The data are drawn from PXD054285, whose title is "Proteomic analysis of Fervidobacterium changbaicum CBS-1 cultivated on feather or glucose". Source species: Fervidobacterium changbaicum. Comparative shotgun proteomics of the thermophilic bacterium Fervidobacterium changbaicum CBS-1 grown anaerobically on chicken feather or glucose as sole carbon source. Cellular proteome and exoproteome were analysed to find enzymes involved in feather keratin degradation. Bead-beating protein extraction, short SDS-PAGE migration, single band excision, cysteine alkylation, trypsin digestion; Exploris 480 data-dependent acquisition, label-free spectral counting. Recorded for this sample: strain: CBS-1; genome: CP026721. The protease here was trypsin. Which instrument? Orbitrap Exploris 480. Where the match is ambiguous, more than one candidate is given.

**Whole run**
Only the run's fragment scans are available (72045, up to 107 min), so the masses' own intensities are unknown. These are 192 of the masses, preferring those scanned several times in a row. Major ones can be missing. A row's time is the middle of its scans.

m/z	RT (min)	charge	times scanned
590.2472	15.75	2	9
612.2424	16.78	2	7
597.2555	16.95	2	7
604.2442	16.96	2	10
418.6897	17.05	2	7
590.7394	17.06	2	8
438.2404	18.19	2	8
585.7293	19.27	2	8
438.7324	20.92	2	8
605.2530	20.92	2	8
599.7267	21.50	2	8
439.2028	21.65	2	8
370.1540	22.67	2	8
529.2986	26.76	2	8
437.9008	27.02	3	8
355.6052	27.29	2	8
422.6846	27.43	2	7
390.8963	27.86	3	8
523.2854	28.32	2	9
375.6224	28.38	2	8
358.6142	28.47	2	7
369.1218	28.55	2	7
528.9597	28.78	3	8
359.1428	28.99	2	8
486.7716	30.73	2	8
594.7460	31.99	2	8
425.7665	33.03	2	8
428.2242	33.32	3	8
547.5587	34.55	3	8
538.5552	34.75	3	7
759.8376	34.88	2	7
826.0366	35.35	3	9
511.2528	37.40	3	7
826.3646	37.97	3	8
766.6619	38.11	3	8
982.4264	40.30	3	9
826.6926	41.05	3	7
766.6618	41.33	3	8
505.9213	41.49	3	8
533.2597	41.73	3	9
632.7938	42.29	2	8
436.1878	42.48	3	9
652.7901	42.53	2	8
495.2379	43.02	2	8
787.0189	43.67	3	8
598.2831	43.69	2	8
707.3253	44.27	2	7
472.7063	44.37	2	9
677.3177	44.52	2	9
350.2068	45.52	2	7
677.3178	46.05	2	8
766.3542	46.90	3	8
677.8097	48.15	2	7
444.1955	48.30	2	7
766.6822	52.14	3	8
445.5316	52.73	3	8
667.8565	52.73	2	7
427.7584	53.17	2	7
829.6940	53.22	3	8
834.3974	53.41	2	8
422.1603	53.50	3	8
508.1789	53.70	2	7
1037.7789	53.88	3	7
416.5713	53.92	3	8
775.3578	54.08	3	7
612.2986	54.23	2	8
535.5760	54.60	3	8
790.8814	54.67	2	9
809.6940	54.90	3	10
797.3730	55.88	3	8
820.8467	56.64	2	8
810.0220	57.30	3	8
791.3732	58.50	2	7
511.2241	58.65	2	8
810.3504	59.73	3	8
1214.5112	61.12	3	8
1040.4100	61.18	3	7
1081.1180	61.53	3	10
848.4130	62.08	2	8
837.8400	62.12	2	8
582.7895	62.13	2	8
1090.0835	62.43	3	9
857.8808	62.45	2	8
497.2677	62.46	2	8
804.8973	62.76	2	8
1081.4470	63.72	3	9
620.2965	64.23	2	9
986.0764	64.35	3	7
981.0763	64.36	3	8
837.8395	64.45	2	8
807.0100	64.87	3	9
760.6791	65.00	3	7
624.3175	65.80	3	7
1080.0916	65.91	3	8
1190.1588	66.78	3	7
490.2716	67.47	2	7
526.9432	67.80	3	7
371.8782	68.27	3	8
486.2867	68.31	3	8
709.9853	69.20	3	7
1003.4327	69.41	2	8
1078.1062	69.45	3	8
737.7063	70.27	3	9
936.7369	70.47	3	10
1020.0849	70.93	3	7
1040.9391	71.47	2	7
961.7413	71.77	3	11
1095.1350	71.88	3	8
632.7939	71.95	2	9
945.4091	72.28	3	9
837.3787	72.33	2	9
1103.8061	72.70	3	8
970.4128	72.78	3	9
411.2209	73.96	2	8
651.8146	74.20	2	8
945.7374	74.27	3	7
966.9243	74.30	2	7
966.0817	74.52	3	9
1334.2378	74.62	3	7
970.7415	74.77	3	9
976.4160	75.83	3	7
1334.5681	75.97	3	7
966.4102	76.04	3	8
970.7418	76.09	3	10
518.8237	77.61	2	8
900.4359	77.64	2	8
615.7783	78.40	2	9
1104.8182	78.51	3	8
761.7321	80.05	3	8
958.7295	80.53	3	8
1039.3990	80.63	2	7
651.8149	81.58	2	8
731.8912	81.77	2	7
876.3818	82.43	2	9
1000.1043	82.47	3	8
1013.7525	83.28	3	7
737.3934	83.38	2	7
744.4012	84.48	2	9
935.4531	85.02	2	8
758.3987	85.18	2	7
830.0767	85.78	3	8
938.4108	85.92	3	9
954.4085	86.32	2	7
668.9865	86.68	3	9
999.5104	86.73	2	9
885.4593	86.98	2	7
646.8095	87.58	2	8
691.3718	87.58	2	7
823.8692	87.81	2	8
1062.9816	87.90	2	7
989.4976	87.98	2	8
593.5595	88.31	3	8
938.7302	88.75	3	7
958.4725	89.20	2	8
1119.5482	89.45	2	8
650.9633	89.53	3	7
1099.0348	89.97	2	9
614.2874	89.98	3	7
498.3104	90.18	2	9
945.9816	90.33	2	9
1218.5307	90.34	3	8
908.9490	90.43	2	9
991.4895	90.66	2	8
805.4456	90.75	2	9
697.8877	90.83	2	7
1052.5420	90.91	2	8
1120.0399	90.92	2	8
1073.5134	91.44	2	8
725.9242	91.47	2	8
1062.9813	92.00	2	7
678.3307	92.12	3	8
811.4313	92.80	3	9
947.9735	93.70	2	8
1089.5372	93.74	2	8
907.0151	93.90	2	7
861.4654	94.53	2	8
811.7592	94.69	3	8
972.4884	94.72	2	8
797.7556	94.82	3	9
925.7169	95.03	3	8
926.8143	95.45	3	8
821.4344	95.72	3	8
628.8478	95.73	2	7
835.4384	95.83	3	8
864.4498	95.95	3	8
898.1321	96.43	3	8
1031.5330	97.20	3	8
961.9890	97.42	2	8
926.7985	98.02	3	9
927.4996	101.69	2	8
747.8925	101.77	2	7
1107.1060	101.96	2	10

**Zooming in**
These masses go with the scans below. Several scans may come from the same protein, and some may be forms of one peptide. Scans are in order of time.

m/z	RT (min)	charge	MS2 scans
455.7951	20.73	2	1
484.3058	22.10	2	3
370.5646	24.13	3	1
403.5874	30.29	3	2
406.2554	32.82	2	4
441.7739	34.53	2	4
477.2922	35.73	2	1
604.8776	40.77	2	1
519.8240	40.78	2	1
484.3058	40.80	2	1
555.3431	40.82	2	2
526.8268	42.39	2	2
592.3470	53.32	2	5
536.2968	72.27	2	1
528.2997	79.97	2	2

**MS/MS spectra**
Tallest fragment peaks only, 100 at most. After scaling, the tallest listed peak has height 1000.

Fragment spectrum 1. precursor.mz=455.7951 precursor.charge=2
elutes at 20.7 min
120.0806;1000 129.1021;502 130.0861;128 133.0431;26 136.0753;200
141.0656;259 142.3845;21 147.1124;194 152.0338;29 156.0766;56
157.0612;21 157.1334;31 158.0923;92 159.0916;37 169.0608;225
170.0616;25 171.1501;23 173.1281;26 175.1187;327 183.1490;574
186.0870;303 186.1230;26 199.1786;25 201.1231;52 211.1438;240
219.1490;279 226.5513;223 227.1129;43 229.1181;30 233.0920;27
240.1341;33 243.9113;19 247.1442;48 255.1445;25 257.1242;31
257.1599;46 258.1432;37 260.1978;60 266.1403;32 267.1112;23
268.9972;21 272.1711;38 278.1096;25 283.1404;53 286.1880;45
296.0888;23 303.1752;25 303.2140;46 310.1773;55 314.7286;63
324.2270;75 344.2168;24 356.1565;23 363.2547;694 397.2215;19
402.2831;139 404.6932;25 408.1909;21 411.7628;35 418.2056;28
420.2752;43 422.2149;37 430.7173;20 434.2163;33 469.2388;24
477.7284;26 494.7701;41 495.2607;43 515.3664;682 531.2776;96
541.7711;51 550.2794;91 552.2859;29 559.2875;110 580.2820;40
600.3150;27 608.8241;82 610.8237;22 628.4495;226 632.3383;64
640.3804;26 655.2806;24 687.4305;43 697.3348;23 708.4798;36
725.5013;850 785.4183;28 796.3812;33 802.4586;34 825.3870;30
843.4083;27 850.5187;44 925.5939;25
Labelled peaks: y(1) +R 175.1187 | y(2) +K 303.2140 | y(3) +V 402.2831 | y(4) +L 515.3664 | y(5) +I 628.4495 | y(5)++ 314.7286 | y(6) +P 725.5013 | y(6)++ 363.2547 | y(7)++ +N 420.2752 | b(2) +AN 186.0870 | b(3) +P 283.1404 | y(2)-NH3 286.1880 | y(6)-NH3 708.4798 | y(7)-NH3++ 411.7628 | b(2)-NH3 169.0608 | a(2) 158.0923 | a(3) 255.1445 | PIL internal 324.2270
Proposed peptides:
- ANPILVKR, confident

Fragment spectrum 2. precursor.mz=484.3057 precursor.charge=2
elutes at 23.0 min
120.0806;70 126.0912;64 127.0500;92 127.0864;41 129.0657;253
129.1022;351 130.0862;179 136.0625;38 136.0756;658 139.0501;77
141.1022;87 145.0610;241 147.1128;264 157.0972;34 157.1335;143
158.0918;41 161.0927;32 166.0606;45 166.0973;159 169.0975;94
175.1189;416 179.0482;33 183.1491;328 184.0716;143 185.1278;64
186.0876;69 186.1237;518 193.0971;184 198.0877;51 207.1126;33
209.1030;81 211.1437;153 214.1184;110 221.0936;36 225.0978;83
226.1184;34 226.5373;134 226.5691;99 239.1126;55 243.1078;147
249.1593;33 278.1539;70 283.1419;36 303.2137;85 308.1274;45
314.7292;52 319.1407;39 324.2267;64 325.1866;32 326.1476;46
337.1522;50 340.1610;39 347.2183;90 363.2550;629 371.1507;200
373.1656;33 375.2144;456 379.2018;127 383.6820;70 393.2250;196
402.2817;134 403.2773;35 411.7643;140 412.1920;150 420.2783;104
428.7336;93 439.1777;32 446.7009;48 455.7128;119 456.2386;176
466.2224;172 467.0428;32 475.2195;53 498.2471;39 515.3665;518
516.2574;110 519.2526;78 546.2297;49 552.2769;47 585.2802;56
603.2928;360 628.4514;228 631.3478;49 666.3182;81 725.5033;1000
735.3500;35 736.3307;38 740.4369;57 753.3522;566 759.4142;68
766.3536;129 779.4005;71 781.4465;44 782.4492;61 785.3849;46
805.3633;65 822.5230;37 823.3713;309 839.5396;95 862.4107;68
Relative to scan 1, this peptide measures about 57.02 Da heavier. Shared peaks include scan 1's y(2), y(3), y(4), y(5), y(5)++, y(6), y(6)++ and y(7)++. Moved by the same mass: scan 1's b(2) to 243.1078 (b(3) here), b(3) to 340.1610 (b(4) here).
Labelled peaks: y(1) +R 175.1189 | y(2) +K 303.2137 | y(3) +V 402.2817 | y(4) +L 515.3665 | y(5) +I 628.4514 | y(5)++ 314.7292 | y(6) +P 725.5033 | y(6)++ 363.2550 | y(7) +N 839.5396 | y(7)++ 420.2783 | b(2) +GA 129.0657 | b(3) +N 243.1078 | b(4) +P 340.1610 | y(1)-NH3 158.0918 | y(7)-NH3 822.5230 | y(7)-NH3++ 411.7643 | b(3)-H2O 225.0978 | ANP internal 283.1419 | PIL internal 324.2267 | NPI internal 325.1866
Proposed peptides:
- GANPILVKR, confident

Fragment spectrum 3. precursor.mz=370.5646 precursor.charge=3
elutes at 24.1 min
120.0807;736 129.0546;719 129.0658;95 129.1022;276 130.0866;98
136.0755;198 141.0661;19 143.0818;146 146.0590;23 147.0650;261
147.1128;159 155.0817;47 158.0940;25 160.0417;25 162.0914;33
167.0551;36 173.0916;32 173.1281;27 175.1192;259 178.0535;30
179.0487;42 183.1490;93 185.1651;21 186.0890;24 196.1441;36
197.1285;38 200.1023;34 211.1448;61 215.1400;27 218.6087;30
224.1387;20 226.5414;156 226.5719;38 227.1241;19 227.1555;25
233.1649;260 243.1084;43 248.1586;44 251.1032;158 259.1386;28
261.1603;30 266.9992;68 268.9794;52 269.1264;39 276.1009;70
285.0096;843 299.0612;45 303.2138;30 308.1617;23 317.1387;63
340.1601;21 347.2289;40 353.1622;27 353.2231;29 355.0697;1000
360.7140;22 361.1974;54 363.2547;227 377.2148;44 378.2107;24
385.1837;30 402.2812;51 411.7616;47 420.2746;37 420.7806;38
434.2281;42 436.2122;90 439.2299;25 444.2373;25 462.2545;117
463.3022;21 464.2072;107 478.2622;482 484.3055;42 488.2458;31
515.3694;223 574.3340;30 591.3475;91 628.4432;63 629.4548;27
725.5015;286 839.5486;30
Relative to scan 2, the neutral mass is about 142.08 Da heavier. Shared peaks include scan 2's y(2), y(3), y(4), y(5), y(6), y(6)++, y(7) and y(7)++. Shifted by that mass: scan 2's b(3) to 385.1837 (b(5) here).
Labelled peaks: y(1) +R 175.1192 | y(2) +K 303.2138 | y(3) +V 402.2812 | y(4) +L 515.3694 | y(5) +I 628.4432 | y(6) +P 725.5015 | y(6)++ 363.2547 | y(7) +N 839.5486 | y(7)++ 420.2746 | y(9)++ +GA 484.3055 | b(2) +AA 143.0818 | b(3) +G 200.1023 | b(5) +AN 385.1837 | y(1)-NH3 158.0940 | y(7)-NH3++ 411.7616 | y(7)++ 13C 420.7806
Proposed peptides:
- AAGANPILVKR, confident

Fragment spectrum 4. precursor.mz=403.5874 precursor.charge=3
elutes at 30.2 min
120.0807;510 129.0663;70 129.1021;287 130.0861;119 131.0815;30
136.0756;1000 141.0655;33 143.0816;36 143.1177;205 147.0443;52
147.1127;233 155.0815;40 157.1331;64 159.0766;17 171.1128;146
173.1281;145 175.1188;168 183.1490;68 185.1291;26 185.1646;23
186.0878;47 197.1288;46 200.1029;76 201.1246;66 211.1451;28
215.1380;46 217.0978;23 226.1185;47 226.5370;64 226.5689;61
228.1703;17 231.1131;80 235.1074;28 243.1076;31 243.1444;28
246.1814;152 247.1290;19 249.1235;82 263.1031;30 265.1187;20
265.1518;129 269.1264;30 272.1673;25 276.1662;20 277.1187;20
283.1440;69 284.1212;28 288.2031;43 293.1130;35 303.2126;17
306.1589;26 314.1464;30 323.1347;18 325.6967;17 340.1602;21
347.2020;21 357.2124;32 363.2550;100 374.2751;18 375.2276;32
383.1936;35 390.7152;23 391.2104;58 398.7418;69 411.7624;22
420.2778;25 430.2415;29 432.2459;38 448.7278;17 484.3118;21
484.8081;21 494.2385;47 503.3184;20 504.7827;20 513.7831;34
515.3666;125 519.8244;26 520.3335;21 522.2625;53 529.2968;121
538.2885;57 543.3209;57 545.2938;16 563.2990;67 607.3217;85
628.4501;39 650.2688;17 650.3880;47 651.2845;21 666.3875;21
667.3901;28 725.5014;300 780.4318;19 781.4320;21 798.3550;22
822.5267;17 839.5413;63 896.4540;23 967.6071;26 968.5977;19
Relative to scan 3, this peptide measures about 99.07 Da heavier. Recurring here: scan 3's y(1), y(2), y(4), y(5), y(6), y(6)++, y(7) and y(7)++.
Labelled peaks: y(1) +R 175.1188 | y(2) +K 303.2126 | y(4) +LV 515.3666 | y(5) +I 628.4501 | y(6) +P 725.5014 | y(6)++ 363.2550 | y(7) +N 839.5413 | y(7)++ 420.2778 | y(9) +GA 967.6071 | y(10)++ +A 519.8244 | b(2) +VA 171.1128 | y(7)-NH3 822.5267 | y(7)-NH3++ 411.7624 | b(7)-H2O 563.2990 | a(2) 143.1177 | AAG internal 200.1029 | GAN internal 243.1076 | AGAN internal 314.1464 | GANP internal 340.1602
Proposed peptides:
- VAAGANPILVKR, confident

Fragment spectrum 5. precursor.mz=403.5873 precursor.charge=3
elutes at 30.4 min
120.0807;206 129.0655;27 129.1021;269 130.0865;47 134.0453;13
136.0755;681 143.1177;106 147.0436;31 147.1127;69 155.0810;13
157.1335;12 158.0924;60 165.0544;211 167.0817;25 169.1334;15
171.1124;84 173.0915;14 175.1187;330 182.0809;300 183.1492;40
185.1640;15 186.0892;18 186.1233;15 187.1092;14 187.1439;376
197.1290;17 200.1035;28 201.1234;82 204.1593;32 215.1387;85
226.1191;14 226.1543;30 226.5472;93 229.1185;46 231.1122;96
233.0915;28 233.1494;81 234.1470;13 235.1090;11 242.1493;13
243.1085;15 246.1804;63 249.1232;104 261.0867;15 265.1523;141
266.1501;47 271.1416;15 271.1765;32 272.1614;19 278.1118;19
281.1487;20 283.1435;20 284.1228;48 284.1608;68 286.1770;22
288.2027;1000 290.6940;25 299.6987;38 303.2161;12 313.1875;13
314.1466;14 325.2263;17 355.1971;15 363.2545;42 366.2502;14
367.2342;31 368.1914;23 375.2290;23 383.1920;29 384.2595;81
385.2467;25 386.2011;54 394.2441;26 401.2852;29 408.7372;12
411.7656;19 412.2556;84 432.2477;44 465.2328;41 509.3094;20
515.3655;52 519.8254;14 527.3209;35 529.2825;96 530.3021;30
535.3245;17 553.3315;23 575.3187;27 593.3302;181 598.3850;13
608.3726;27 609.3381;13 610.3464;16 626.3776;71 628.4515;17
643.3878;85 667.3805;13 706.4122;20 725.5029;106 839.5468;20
The same precursor as scan 4 and at about the same time. The peaks in common include scan 4's y(1), y(2), y(4), y(5), y(6), y(6)++, y(7) and y(10)++.
Labelled peaks: y(1) +R 175.1187 | y(2) +K 303.2161 | y(4) +LV 515.3655 | y(5) +I 628.4515 | y(6) +P 725.5029 | y(6)++ 363.2545 | y(7) +N 839.5468 | y(10)++ +AGA 519.8254 | b(2) +VA 171.1124 | b(3) +A 242.1493 | y(1)-NH3 158.0924 | y(7)-NH3++ 411.7656 | b(11)-NH3++ 509.3094 | a(2) 143.1177
Proposed peptides:
- VAAGANPILVKR, probable

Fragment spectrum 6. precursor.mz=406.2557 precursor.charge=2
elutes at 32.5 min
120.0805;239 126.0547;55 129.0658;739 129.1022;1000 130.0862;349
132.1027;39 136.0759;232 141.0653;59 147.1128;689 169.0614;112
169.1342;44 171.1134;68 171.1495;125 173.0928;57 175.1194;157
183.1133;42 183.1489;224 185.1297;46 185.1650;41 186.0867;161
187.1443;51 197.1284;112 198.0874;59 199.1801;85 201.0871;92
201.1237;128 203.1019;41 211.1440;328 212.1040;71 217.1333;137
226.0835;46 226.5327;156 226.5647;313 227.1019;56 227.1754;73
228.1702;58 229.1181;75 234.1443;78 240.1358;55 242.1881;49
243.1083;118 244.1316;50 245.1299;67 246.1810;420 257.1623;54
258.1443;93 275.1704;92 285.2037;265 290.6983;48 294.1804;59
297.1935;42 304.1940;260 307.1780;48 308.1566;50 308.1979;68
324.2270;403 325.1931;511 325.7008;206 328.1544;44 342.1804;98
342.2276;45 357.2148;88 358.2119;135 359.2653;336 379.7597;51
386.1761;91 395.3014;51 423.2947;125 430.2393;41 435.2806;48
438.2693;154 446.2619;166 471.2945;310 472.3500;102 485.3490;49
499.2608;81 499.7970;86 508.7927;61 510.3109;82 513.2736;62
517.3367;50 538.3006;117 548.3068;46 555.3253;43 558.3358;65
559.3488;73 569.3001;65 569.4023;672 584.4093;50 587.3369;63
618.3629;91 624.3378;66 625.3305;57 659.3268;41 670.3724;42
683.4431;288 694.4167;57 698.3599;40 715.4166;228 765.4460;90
Against scan 2, this peptide measures about 156.10 Da lighter. Shared peaks include that scan's b(2) and b(3). Moved by the same mass: that scan's y(2) to 147.1128 (y(1) here), y(3) to 246.1810 (y(2) here), y(4) to 359.2653 (y(3) here), y(5) to 472.3500 (y(4) here), y(6) to 569.4023 (y(5) here).
Labelled peaks: y(1) +K 147.1128 | y(2) +V 246.1810 | y(3) +L 359.2653 | y(4) +I 472.3500 | y(5) +P 569.4023 | y(5)++ 285.2037 | y(6) +N 683.4431 | y(6)++ 342.2276 | b(2) +GA 129.0658 | b(3) +N 243.1083 | y(1)-H2O 129.1022 | y(1)-NH3 130.0862 | y(2)-H2O 228.1702 | b(3)-NH3 226.0835 | PIL internal 324.2270 | PILV internal 423.2947 | NPIL internal 438.2693
Proposed peptides:
- GANPILVK, confident

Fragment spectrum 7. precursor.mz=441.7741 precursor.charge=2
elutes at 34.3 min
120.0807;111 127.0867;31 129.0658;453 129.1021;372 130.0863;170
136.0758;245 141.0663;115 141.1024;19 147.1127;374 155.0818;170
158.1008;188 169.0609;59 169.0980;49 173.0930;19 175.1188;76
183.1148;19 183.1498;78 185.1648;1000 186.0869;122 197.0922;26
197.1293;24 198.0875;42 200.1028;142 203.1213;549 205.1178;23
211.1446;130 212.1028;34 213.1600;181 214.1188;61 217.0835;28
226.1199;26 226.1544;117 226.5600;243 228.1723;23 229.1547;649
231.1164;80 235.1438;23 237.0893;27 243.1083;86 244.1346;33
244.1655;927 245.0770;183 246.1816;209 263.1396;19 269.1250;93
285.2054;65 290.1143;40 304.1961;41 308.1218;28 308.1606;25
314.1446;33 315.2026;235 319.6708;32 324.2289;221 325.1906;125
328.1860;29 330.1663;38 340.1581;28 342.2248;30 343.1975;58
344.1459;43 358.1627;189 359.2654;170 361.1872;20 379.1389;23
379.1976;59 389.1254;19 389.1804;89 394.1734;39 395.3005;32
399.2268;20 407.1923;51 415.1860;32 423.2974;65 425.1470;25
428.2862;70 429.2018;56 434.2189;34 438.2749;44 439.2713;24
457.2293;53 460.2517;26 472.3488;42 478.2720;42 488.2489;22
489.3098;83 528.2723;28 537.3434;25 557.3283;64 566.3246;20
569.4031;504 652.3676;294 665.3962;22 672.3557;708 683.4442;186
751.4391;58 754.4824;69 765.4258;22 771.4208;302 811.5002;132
Compared with scan 6, this peptide measures about 71.04 Da heavier. Shared peaks include that scan's y(1), y(2), y(3), y(4), y(5), y(5)++, y(6) and y(6)++. Moved by the same mass: scan 6's b(2) to 200.1028 (b(3) here), b(3) to 314.1446 (b(4) here).
Labelled peaks: y(1) +K 147.1127 | y(2) +V 246.1816 | y(3) +L 359.2654 | y(4) +I 472.3488 | y(5) +P 569.4031 | y(5)++ 285.2054 | y(6) +N 683.4442 | y(6)++ 342.2248 | y(7) +A 754.4824 | y(8) +G 811.5002 | b(2) +AG 129.0658 | b(3) +A 200.1028 | b(4) +N 314.1446 | y(1)-H2O 129.1021 | y(1)-NH3 130.0863 | y(2)-H2O 228.1723 | y(2)-NH3 229.1547 | b(5)-NH3 394.1734 | GAN internal 243.1083 | PIL internal 324.2289 | PILV internal 423.2974
Proposed peptides:
- AGANPILVK, confident

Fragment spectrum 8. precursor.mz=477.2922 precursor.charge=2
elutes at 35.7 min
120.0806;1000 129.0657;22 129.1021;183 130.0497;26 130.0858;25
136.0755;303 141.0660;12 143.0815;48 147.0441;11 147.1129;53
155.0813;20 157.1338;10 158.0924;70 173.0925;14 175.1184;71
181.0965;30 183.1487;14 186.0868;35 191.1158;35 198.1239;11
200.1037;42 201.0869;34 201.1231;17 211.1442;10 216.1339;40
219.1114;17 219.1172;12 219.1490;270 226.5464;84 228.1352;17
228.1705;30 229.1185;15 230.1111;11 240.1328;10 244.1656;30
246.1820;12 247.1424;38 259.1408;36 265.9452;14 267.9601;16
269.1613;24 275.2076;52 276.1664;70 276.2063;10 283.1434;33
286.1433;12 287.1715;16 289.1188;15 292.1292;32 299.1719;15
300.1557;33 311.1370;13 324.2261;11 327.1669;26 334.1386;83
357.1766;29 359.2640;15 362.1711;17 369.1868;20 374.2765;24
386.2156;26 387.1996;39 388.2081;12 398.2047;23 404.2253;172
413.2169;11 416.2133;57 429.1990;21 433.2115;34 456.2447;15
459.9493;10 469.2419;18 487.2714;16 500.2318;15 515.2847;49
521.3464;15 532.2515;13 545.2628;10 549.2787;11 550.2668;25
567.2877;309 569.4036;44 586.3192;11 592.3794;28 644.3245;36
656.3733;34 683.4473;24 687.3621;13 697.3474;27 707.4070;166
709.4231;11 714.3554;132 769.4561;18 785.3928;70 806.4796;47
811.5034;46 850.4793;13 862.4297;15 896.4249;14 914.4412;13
Compared with scan 7, this peptide measures about 71.04 Da heavier. The peaks in common include scan 7's y(1), y(2), y(3), y(5), y(6) and y(8). Moved by the same mass: that scan's b(2) to 200.1037 (b(3) here).
Labelled peaks: y(1) +K 147.1129 | y(2) +V 246.1820 | y(3) +L 359.2640 | y(5) +PI 569.4036 | y(6) +N 683.4473 | y(8) +GA 811.5034 | b(2) +AA 143.0815 | b(3) +G 200.1037 | y(1)-H2O 129.1021 | y(1)-NH3 130.0858 | y(2)-H2O 228.1705
Proposed peptides:
- AAGANPILVK, probable

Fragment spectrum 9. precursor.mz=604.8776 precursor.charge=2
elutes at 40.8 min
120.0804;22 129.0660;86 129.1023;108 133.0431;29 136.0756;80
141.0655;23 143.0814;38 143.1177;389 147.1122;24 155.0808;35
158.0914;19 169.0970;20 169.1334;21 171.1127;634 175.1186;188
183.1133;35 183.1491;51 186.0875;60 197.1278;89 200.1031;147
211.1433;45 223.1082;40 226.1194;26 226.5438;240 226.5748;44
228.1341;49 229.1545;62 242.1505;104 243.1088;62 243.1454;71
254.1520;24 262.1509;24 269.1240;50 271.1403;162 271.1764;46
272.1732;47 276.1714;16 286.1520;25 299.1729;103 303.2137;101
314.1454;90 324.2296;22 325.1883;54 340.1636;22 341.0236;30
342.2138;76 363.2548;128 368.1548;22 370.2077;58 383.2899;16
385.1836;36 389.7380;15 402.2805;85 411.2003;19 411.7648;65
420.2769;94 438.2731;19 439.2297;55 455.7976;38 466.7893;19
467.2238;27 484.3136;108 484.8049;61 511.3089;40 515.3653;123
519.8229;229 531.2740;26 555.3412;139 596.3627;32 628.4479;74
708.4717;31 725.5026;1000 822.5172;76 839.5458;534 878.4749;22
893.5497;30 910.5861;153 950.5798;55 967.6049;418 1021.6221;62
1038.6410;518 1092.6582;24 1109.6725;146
The same neutral mass as scan 4, in a different charge state, but 11 min later. The peaks in common include that scan's y(4), y(5), y(6), y(6)++, y(7), y(7)++, y(9) and y(10)++.
Labelled peaks: y(1) +R 175.1186 | y(2) +K 303.2137 | y(3) +V 402.2805 | y(4) +L 515.3653 | y(5) +I 628.4479 | y(6) +P 725.5026 | y(6)++ 363.2548 | y(7) +N 839.5458 | y(7)++ 420.2769 | y(8) +A 910.5861 | y(8)++ 455.7976 | y(9) +G 967.6049 | y(10) +A 1038.6410 | y(10)++ 519.8229 | y(11) +A 1109.6725 | y(11)++ 555.3412 | b(2) +VA 171.1127 | b(3) +A 242.1505 | b(4) +G 299.1729 | b(5) +A 370.2077 | y(1)-NH3 158.0914 | y(6)-NH3 708.4717 | y(7)-NH3 822.5172 | y(7)-NH3++ 411.7648 | y(8)-NH3 893.5497 | y(9)-NH3 950.5798 | y(10)-NH3 1021.6221 | y(10)-NH3++ 511.3089 | y(11)-NH3 1092.6582 | b(6)-NH3 467.2238 | a(2) 143.1177 | a(4) 271.1764 | a(5) 342.2138 | parent-NH3++ 596.3627 | AG internal 129.0660 | AA internal 143.0814 | PI-CO internal 183.1491 | AN internal 186.0875 | AAG internal 200.1031 | PI internal 211.1433 | GAN internal 243.1088 | AAGA internal 271.1403 | AGAN internal 314.1454 | PIL internal 324.2296 | NPI internal 325.1883 | GANP internal 340.1636 | NPIL internal 438.2731
Proposed peptides:
- VAAGANPILVKR, confident

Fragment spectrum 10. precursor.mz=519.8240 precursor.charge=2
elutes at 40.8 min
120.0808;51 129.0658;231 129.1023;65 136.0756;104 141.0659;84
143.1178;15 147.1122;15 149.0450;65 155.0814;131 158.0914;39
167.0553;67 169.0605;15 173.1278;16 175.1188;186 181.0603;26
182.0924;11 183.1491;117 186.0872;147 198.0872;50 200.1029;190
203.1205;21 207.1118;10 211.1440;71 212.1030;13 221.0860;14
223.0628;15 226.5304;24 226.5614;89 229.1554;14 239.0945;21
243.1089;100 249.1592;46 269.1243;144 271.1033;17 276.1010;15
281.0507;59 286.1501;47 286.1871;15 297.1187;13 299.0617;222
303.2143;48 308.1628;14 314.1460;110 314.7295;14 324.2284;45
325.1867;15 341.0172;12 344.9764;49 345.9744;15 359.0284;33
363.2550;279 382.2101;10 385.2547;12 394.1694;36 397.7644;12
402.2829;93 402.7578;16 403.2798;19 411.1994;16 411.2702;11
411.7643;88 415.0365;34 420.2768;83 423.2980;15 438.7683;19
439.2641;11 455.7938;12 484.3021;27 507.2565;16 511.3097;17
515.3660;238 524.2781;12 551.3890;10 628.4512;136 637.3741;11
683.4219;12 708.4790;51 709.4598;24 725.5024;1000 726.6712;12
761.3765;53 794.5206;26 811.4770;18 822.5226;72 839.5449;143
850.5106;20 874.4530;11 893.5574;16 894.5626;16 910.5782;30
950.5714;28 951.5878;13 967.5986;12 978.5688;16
Relative to scan 2, the neutral mass is about 71.04 Da heavier. The peaks in common include scan 2's y(3), y(4), y(5), y(5)++, y(6), y(6)++, y(7) and y(7)++. Shifted by that mass: that scan's b(2) to 200.1029 (b(3) here), b(3) to 314.1460 (b(4) here), b(4) to 411.1994 (b(5) here).
Labelled peaks: y(1) +R 175.1188 | y(2) +K 303.2143 | y(3) +V 402.2829 | y(4) +L 515.3660 | y(5) +I 628.4512 | y(5)++ 314.7295 | y(6) +P 725.5024 | y(6)++ 363.2550 | y(7) +N 839.5449 | y(7)++ 420.2768 | y(8) +A 910.5782 | y(8)++ 455.7938 | y(9) +G 967.5986 | y(9)++ 484.3021 | b(2) +AG 129.0658 | b(3) +A 200.1029 | b(4) +N 314.1460 | b(5) +P 411.1994 | b(6) +I 524.2781 | b(7) +L 637.3741 | y(1)-NH3 158.0914 | y(2)-NH3 286.1871 | y(3)-NH3 385.2547 | y(6)-NH3 708.4790 | y(7)-NH3 822.5226 | y(7)-NH3++ 411.7643 | y(8)-NH3 893.5574 | y(9)-NH3 950.5714 | b(3)-H2O 182.0924 | b(4)-NH3 297.1187 | b(5)-NH3 394.1694 | b(6)-NH3 507.2565 | a(4) 286.1501 | parent-NH3++ 511.3097 | PI-CO internal 183.1491 | AN internal 186.0872 | PI internal 211.1440 | NP internal 212.1030 | GAN internal 243.1089 | PIL internal 324.2284 | NPI internal 325.1867 | PILV internal 423.2980 | PILVK internal 551.3890 | y(8)-NH3 13C 894.5626
Proposed peptides:
- AGANPILVKR, confident

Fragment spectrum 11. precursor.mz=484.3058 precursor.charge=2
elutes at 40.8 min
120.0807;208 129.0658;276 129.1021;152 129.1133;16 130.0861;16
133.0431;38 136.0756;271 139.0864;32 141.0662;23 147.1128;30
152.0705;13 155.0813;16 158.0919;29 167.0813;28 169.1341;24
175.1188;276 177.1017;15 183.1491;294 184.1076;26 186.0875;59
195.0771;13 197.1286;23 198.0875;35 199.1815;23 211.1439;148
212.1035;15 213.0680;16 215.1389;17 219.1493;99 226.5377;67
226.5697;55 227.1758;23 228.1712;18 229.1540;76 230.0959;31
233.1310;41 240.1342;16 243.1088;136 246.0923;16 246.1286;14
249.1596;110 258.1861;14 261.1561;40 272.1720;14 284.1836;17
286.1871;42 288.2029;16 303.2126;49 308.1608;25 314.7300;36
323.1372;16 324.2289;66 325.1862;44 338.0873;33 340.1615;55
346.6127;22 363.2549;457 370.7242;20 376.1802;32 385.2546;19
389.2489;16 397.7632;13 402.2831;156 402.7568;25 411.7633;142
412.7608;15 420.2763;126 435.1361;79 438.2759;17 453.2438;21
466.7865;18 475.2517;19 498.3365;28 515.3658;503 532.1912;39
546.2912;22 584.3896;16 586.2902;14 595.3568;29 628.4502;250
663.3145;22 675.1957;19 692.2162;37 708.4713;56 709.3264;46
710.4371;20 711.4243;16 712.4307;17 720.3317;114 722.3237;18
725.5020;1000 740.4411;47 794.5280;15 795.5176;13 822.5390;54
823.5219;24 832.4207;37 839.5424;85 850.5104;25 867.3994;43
Same precursor as scan 2, but 18 min later. Recurring here: that scan's y(3), y(4), y(5), y(5)++, y(6), y(6)++, y(7) and y(7)++.
Labelled peaks: y(1) +R 175.1188 | y(2) +K 303.2126 | y(3) +V 402.2831 | y(4) +L 515.3658 | y(4)++ 258.1861 | y(5) +I 628.4502 | y(5)++ 314.7300 | y(6) +P 725.5020 | y(6)++ 363.2549 | y(7) +N 839.5424 | y(7)++ 420.2763 | b(2) +GA 129.0658 | b(3) +N 243.1088 | b(4) +P 340.1615 | b(5) +I 453.2438 | y(1)-NH3 158.0919 | y(2)-NH3 286.1871 | y(3)-NH3 385.2546 | y(4)-NH3 498.3365 | y(6)-NH3 708.4713 | y(7)-NH3++ 411.7633 | b(4)-NH3 323.1372 | PI-CO internal 183.1491 | NP-CO internal 184.1076 | AN internal 186.0875 | IL-CO internal 199.1815 | PI internal 211.1439 | NP internal 212.1035 | IL internal 227.1758 | VK internal 228.1712 | PIL internal 324.2289 | NPI internal 325.1862 | imm. R 129.1133
Proposed peptides:
- GANPILVKR, confident

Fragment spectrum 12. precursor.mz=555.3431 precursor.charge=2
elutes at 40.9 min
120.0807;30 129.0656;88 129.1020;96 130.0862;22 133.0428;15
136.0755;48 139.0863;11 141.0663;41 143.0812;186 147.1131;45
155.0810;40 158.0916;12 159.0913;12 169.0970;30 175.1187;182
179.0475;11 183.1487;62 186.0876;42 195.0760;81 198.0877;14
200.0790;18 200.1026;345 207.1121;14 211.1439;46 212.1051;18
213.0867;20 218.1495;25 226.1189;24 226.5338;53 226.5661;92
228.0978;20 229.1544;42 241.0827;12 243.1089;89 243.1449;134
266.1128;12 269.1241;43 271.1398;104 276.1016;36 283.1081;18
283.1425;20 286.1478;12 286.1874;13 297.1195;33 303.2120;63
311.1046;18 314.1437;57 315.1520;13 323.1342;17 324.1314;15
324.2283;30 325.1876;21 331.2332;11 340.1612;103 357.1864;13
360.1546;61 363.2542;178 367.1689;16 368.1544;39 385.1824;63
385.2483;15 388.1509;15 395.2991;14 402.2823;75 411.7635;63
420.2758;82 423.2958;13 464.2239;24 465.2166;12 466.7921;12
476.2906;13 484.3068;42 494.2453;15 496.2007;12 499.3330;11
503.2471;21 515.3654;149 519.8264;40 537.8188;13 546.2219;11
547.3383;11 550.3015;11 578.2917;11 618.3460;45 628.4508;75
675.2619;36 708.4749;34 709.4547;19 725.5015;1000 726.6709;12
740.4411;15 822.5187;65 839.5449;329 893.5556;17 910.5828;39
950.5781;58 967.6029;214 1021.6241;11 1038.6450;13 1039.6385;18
The same neutral mass as scan 3, in a different charge state, but 17 min later. Shared peaks include scan 3's y(3), y(4), y(5), y(6), y(6)++, y(7), y(7)++ and y(9)++.
Labelled peaks: y(1) +R 175.1187 | y(2) +K 303.2120 | y(3) +V 402.2823 | y(4) +L 515.3654 | y(5) +I 628.4508 | y(6) +P 725.5015 | y(6)++ 363.2542 | y(7) +N 839.5449 | y(7)++ 420.2758 | y(8) +A 910.5828 | y(9) +G 967.6029 | y(9)++ 484.3068 | y(10) +A 1038.6450 | y(10)++ 519.8264 | b(2) +AA 143.0812 | b(3) +G 200.1026 | b(4) +A 271.1398 | b(5) +N 385.1824 | y(1)-NH3 158.0916 | y(2)-NH3 286.1874 | y(6)-NH3 708.4749 | y(7)-NH3 822.5187 | y(7)-NH3++ 411.7635 | y(8)-NH3 893.5556 | y(9)-NH3 950.5781 | b(5)-H2O 367.1689 | b(5)-NH3 368.1544 | b(6)-H2O 464.2239 | b(7)-NH3 578.2917 | a(4) 243.1449 | a(5) 357.1864 | AG internal 129.0656 | PI-CO internal 183.1487 | AN internal 186.0876 | PI internal 211.1439 | GAN internal 243.1089 | AGAN internal 314.1437 | PIL internal 324.2283 | NPI internal 325.1876 | GANP internal 340.1612 | PILV internal 423.2958
Proposed peptides:
- AAGANPILVKR, confident

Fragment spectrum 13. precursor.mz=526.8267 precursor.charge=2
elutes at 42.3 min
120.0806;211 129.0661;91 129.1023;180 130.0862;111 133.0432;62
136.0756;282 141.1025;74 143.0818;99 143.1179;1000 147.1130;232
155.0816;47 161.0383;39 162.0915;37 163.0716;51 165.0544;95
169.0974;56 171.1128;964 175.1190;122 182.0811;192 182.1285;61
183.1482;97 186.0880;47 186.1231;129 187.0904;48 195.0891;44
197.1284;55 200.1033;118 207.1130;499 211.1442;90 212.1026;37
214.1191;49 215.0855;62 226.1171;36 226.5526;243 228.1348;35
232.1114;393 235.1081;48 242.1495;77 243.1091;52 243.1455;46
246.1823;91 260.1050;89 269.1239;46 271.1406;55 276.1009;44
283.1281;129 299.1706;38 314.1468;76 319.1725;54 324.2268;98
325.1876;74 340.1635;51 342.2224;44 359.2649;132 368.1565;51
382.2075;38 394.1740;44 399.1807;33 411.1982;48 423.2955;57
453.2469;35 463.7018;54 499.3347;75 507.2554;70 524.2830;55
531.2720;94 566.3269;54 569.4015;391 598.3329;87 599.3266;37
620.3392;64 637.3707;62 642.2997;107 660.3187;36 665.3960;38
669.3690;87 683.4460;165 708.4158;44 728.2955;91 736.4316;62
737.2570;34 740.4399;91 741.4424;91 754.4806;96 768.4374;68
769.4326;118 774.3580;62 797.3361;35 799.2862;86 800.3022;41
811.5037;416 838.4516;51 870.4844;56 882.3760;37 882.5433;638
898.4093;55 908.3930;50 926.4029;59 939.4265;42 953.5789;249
Relative to scan 8, the neutral mass is about 99.07 Da heavier. Recurring here: scan 8's y(1), y(2), y(3), y(5), y(6) and y(8). Moved by the same mass: scan 8's b(2) to 242.1495 (b(3) here), b(3) to 299.1706 (b(4) here).
Labelled peaks: y(1) +K 147.1130 | y(2) +V 246.1823 | y(3) +L 359.2649 | y(5) +PI 569.4015 | y(6) +N 683.4460 | y(6)++ 342.2224 | y(7) +A 754.4806 | y(8) +G 811.5037 | y(9) +A 882.5433 | y(10) +A 953.5789 | b(2) +VA 171.1128 | b(3) +A 242.1495 | b(4) +G 299.1706 | y(1)-H2O 129.1023 | y(1)-NH3 130.0862 | a(2) 143.1179 | AG internal 129.0661 | AA internal 143.0818 | PI-CO internal 183.1482 | AN internal 186.0880 | AAG internal 200.1033 | PI internal 211.1442 | NP internal 212.1026 | GAN internal 243.1091 | AAGA internal 271.1406 | AGAN internal 314.1468 | PIL internal 324.2268 | NPI internal 325.1876 | GANP internal 340.1635 | PILV internal 423.2955
Proposed peptides:
- VAAGANPILVK, confident

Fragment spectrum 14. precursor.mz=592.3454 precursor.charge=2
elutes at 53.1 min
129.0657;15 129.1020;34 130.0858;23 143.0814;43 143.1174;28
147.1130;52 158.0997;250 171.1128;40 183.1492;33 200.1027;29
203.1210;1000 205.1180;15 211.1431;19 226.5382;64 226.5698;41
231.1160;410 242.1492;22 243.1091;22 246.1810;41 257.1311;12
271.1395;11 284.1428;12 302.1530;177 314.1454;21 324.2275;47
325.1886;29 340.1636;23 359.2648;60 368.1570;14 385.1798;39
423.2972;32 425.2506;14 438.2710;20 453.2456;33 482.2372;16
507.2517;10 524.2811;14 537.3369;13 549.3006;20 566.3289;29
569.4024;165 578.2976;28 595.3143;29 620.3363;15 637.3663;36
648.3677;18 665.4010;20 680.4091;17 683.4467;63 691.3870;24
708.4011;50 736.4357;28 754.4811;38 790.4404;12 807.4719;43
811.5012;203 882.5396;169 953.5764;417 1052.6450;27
Compared with scan 13, this peptide measures about 131.04 Da heavier. Shared peaks include that scan's y(2), y(3), y(5), y(6), y(7), y(8), y(9) and y(10). Moved by the same mass: that scan's b(2) to 302.1530 (b(3) here).
Labelled peaks: y(1) +K 147.1130 | y(2) +V 246.1810 | y(3) +L 359.2648 | y(5) +PI 569.4024 | y(6) +N 683.4467 | y(7) +A 754.4811 | y(8) +G 811.5012 | y(9) +A 882.5396 | y(10) +A 953.5764 | y(11) +V 1052.6450 | b(2) +MV 231.1160 | b(3) +A 302.1530 | y(1)-H2O 129.1020 | y(1)-NH3 130.0858 | b(3)-H2O 284.1428 | a(2) 203.1210 | AG internal 129.0657 | AA internal 143.0814 | VA-CO internal 143.1174 | VA internal 171.1128 | PI-CO internal 183.1492 | AAG internal 200.1027 | PI internal 211.1431 | VAA internal 242.1492 | GAN internal 243.1091 | AAGA internal 271.1395 | AGAN internal 314.1454 | PIL internal 324.2275 | NPI internal 325.1886 | GANP internal 340.1636 | PILV internal 423.2972 | NPIL internal 438.2710
Proposed peptides:
- MVAAGANPILVK, confident

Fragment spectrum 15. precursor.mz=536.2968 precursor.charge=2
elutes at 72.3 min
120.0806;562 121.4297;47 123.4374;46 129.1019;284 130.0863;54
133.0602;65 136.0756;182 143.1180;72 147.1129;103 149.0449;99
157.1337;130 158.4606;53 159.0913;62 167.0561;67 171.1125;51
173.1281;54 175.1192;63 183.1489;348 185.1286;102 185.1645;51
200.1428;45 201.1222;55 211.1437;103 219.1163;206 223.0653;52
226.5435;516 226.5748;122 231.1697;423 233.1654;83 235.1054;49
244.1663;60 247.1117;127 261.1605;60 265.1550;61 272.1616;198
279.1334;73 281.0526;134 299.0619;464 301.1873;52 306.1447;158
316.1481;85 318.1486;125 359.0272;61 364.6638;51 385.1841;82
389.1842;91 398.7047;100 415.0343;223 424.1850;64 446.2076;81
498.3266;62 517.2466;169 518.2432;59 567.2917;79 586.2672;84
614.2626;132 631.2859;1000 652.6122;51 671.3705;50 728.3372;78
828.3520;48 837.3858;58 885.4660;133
Labelled peaks: y(2) +LV 231.1697 | b(2) +M[Oxidation]V 247.1117 | b(3) +A 318.1486 | b(4) +A 389.1842 | b(5) +G 446.2076 | b(6) +A 517.2466 | b(7) +N 631.2859 | b(8) +P 728.3372 | b(7)-CH4SO 567.2917 | b(7)-NH3 614.2626 | a(2) 219.1163
Proposed peptides:
- M[Oxidation]VAAGANPILV, confident

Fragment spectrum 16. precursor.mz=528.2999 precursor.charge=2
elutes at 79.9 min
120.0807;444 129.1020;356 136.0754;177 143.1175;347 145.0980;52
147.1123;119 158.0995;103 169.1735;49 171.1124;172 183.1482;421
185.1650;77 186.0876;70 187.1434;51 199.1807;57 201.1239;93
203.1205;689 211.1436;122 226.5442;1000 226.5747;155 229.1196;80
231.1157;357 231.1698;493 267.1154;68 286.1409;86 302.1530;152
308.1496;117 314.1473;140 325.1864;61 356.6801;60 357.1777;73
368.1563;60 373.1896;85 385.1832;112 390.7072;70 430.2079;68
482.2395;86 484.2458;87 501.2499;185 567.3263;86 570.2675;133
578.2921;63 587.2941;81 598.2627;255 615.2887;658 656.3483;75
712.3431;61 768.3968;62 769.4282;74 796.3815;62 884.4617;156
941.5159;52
Against scan 15, this peptide measures about 15.99 Da lighter. Recurring here: that scan's y(2). Shifted by that mass: scan 15's b(2) to 231.1157, b(3) to 302.1530, b(4) to 373.1896, b(5) to 430.2079, b(6) to 501.2499.
Labelled peaks: y(2) +LV 231.1698 | b(2) +MV 231.1157 | b(3) +A 302.1530 | b(4) +A 373.1896 | b(5) +G 430.2079 | b(6) +A 501.2499 | b(7) +N 615.2887 | b(8) +P 712.3431 | b(7)-NH3 598.2627 | a(2) 203.1205 | a(7) 587.2941 | AGAN internal 314.1473 | NPI internal 325.1864
Proposed peptides:
- MVAAGANPILV, confident

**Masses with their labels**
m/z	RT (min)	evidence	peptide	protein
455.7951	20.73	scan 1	ANPILVKR	groL
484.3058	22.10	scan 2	GANPILVKR	groL
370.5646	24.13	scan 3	AAGANPILVKR	groL
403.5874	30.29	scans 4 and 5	VAAGANPILVKR	groL
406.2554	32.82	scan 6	GANPILVK	groL
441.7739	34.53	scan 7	AGANPILVK	groL
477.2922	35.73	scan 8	AAGANPILVK	groL
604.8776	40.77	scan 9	VAAGANPILVKR	groL
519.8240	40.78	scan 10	AGANPILVKR	groL
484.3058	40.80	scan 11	GANPILVKR	groL
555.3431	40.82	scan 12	AAGANPILVKR	groL
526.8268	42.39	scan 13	VAAGANPILVK	groL
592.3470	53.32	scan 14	MVAAGANPILVK	groL
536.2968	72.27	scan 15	M[Oxidation]VAAGANPILV	groL
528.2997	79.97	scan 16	MVAAGANPILV	groL

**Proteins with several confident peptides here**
- Scans 1, 2, 3, 4, 5, 6, 7, 8, 9, 10, 11, 12, 13, 14, 15 and 16: 11 peptides of Chaperonin GroEL (groL, A0ABX5QTC8). These scans cover residues 105-117 of its 538 residues.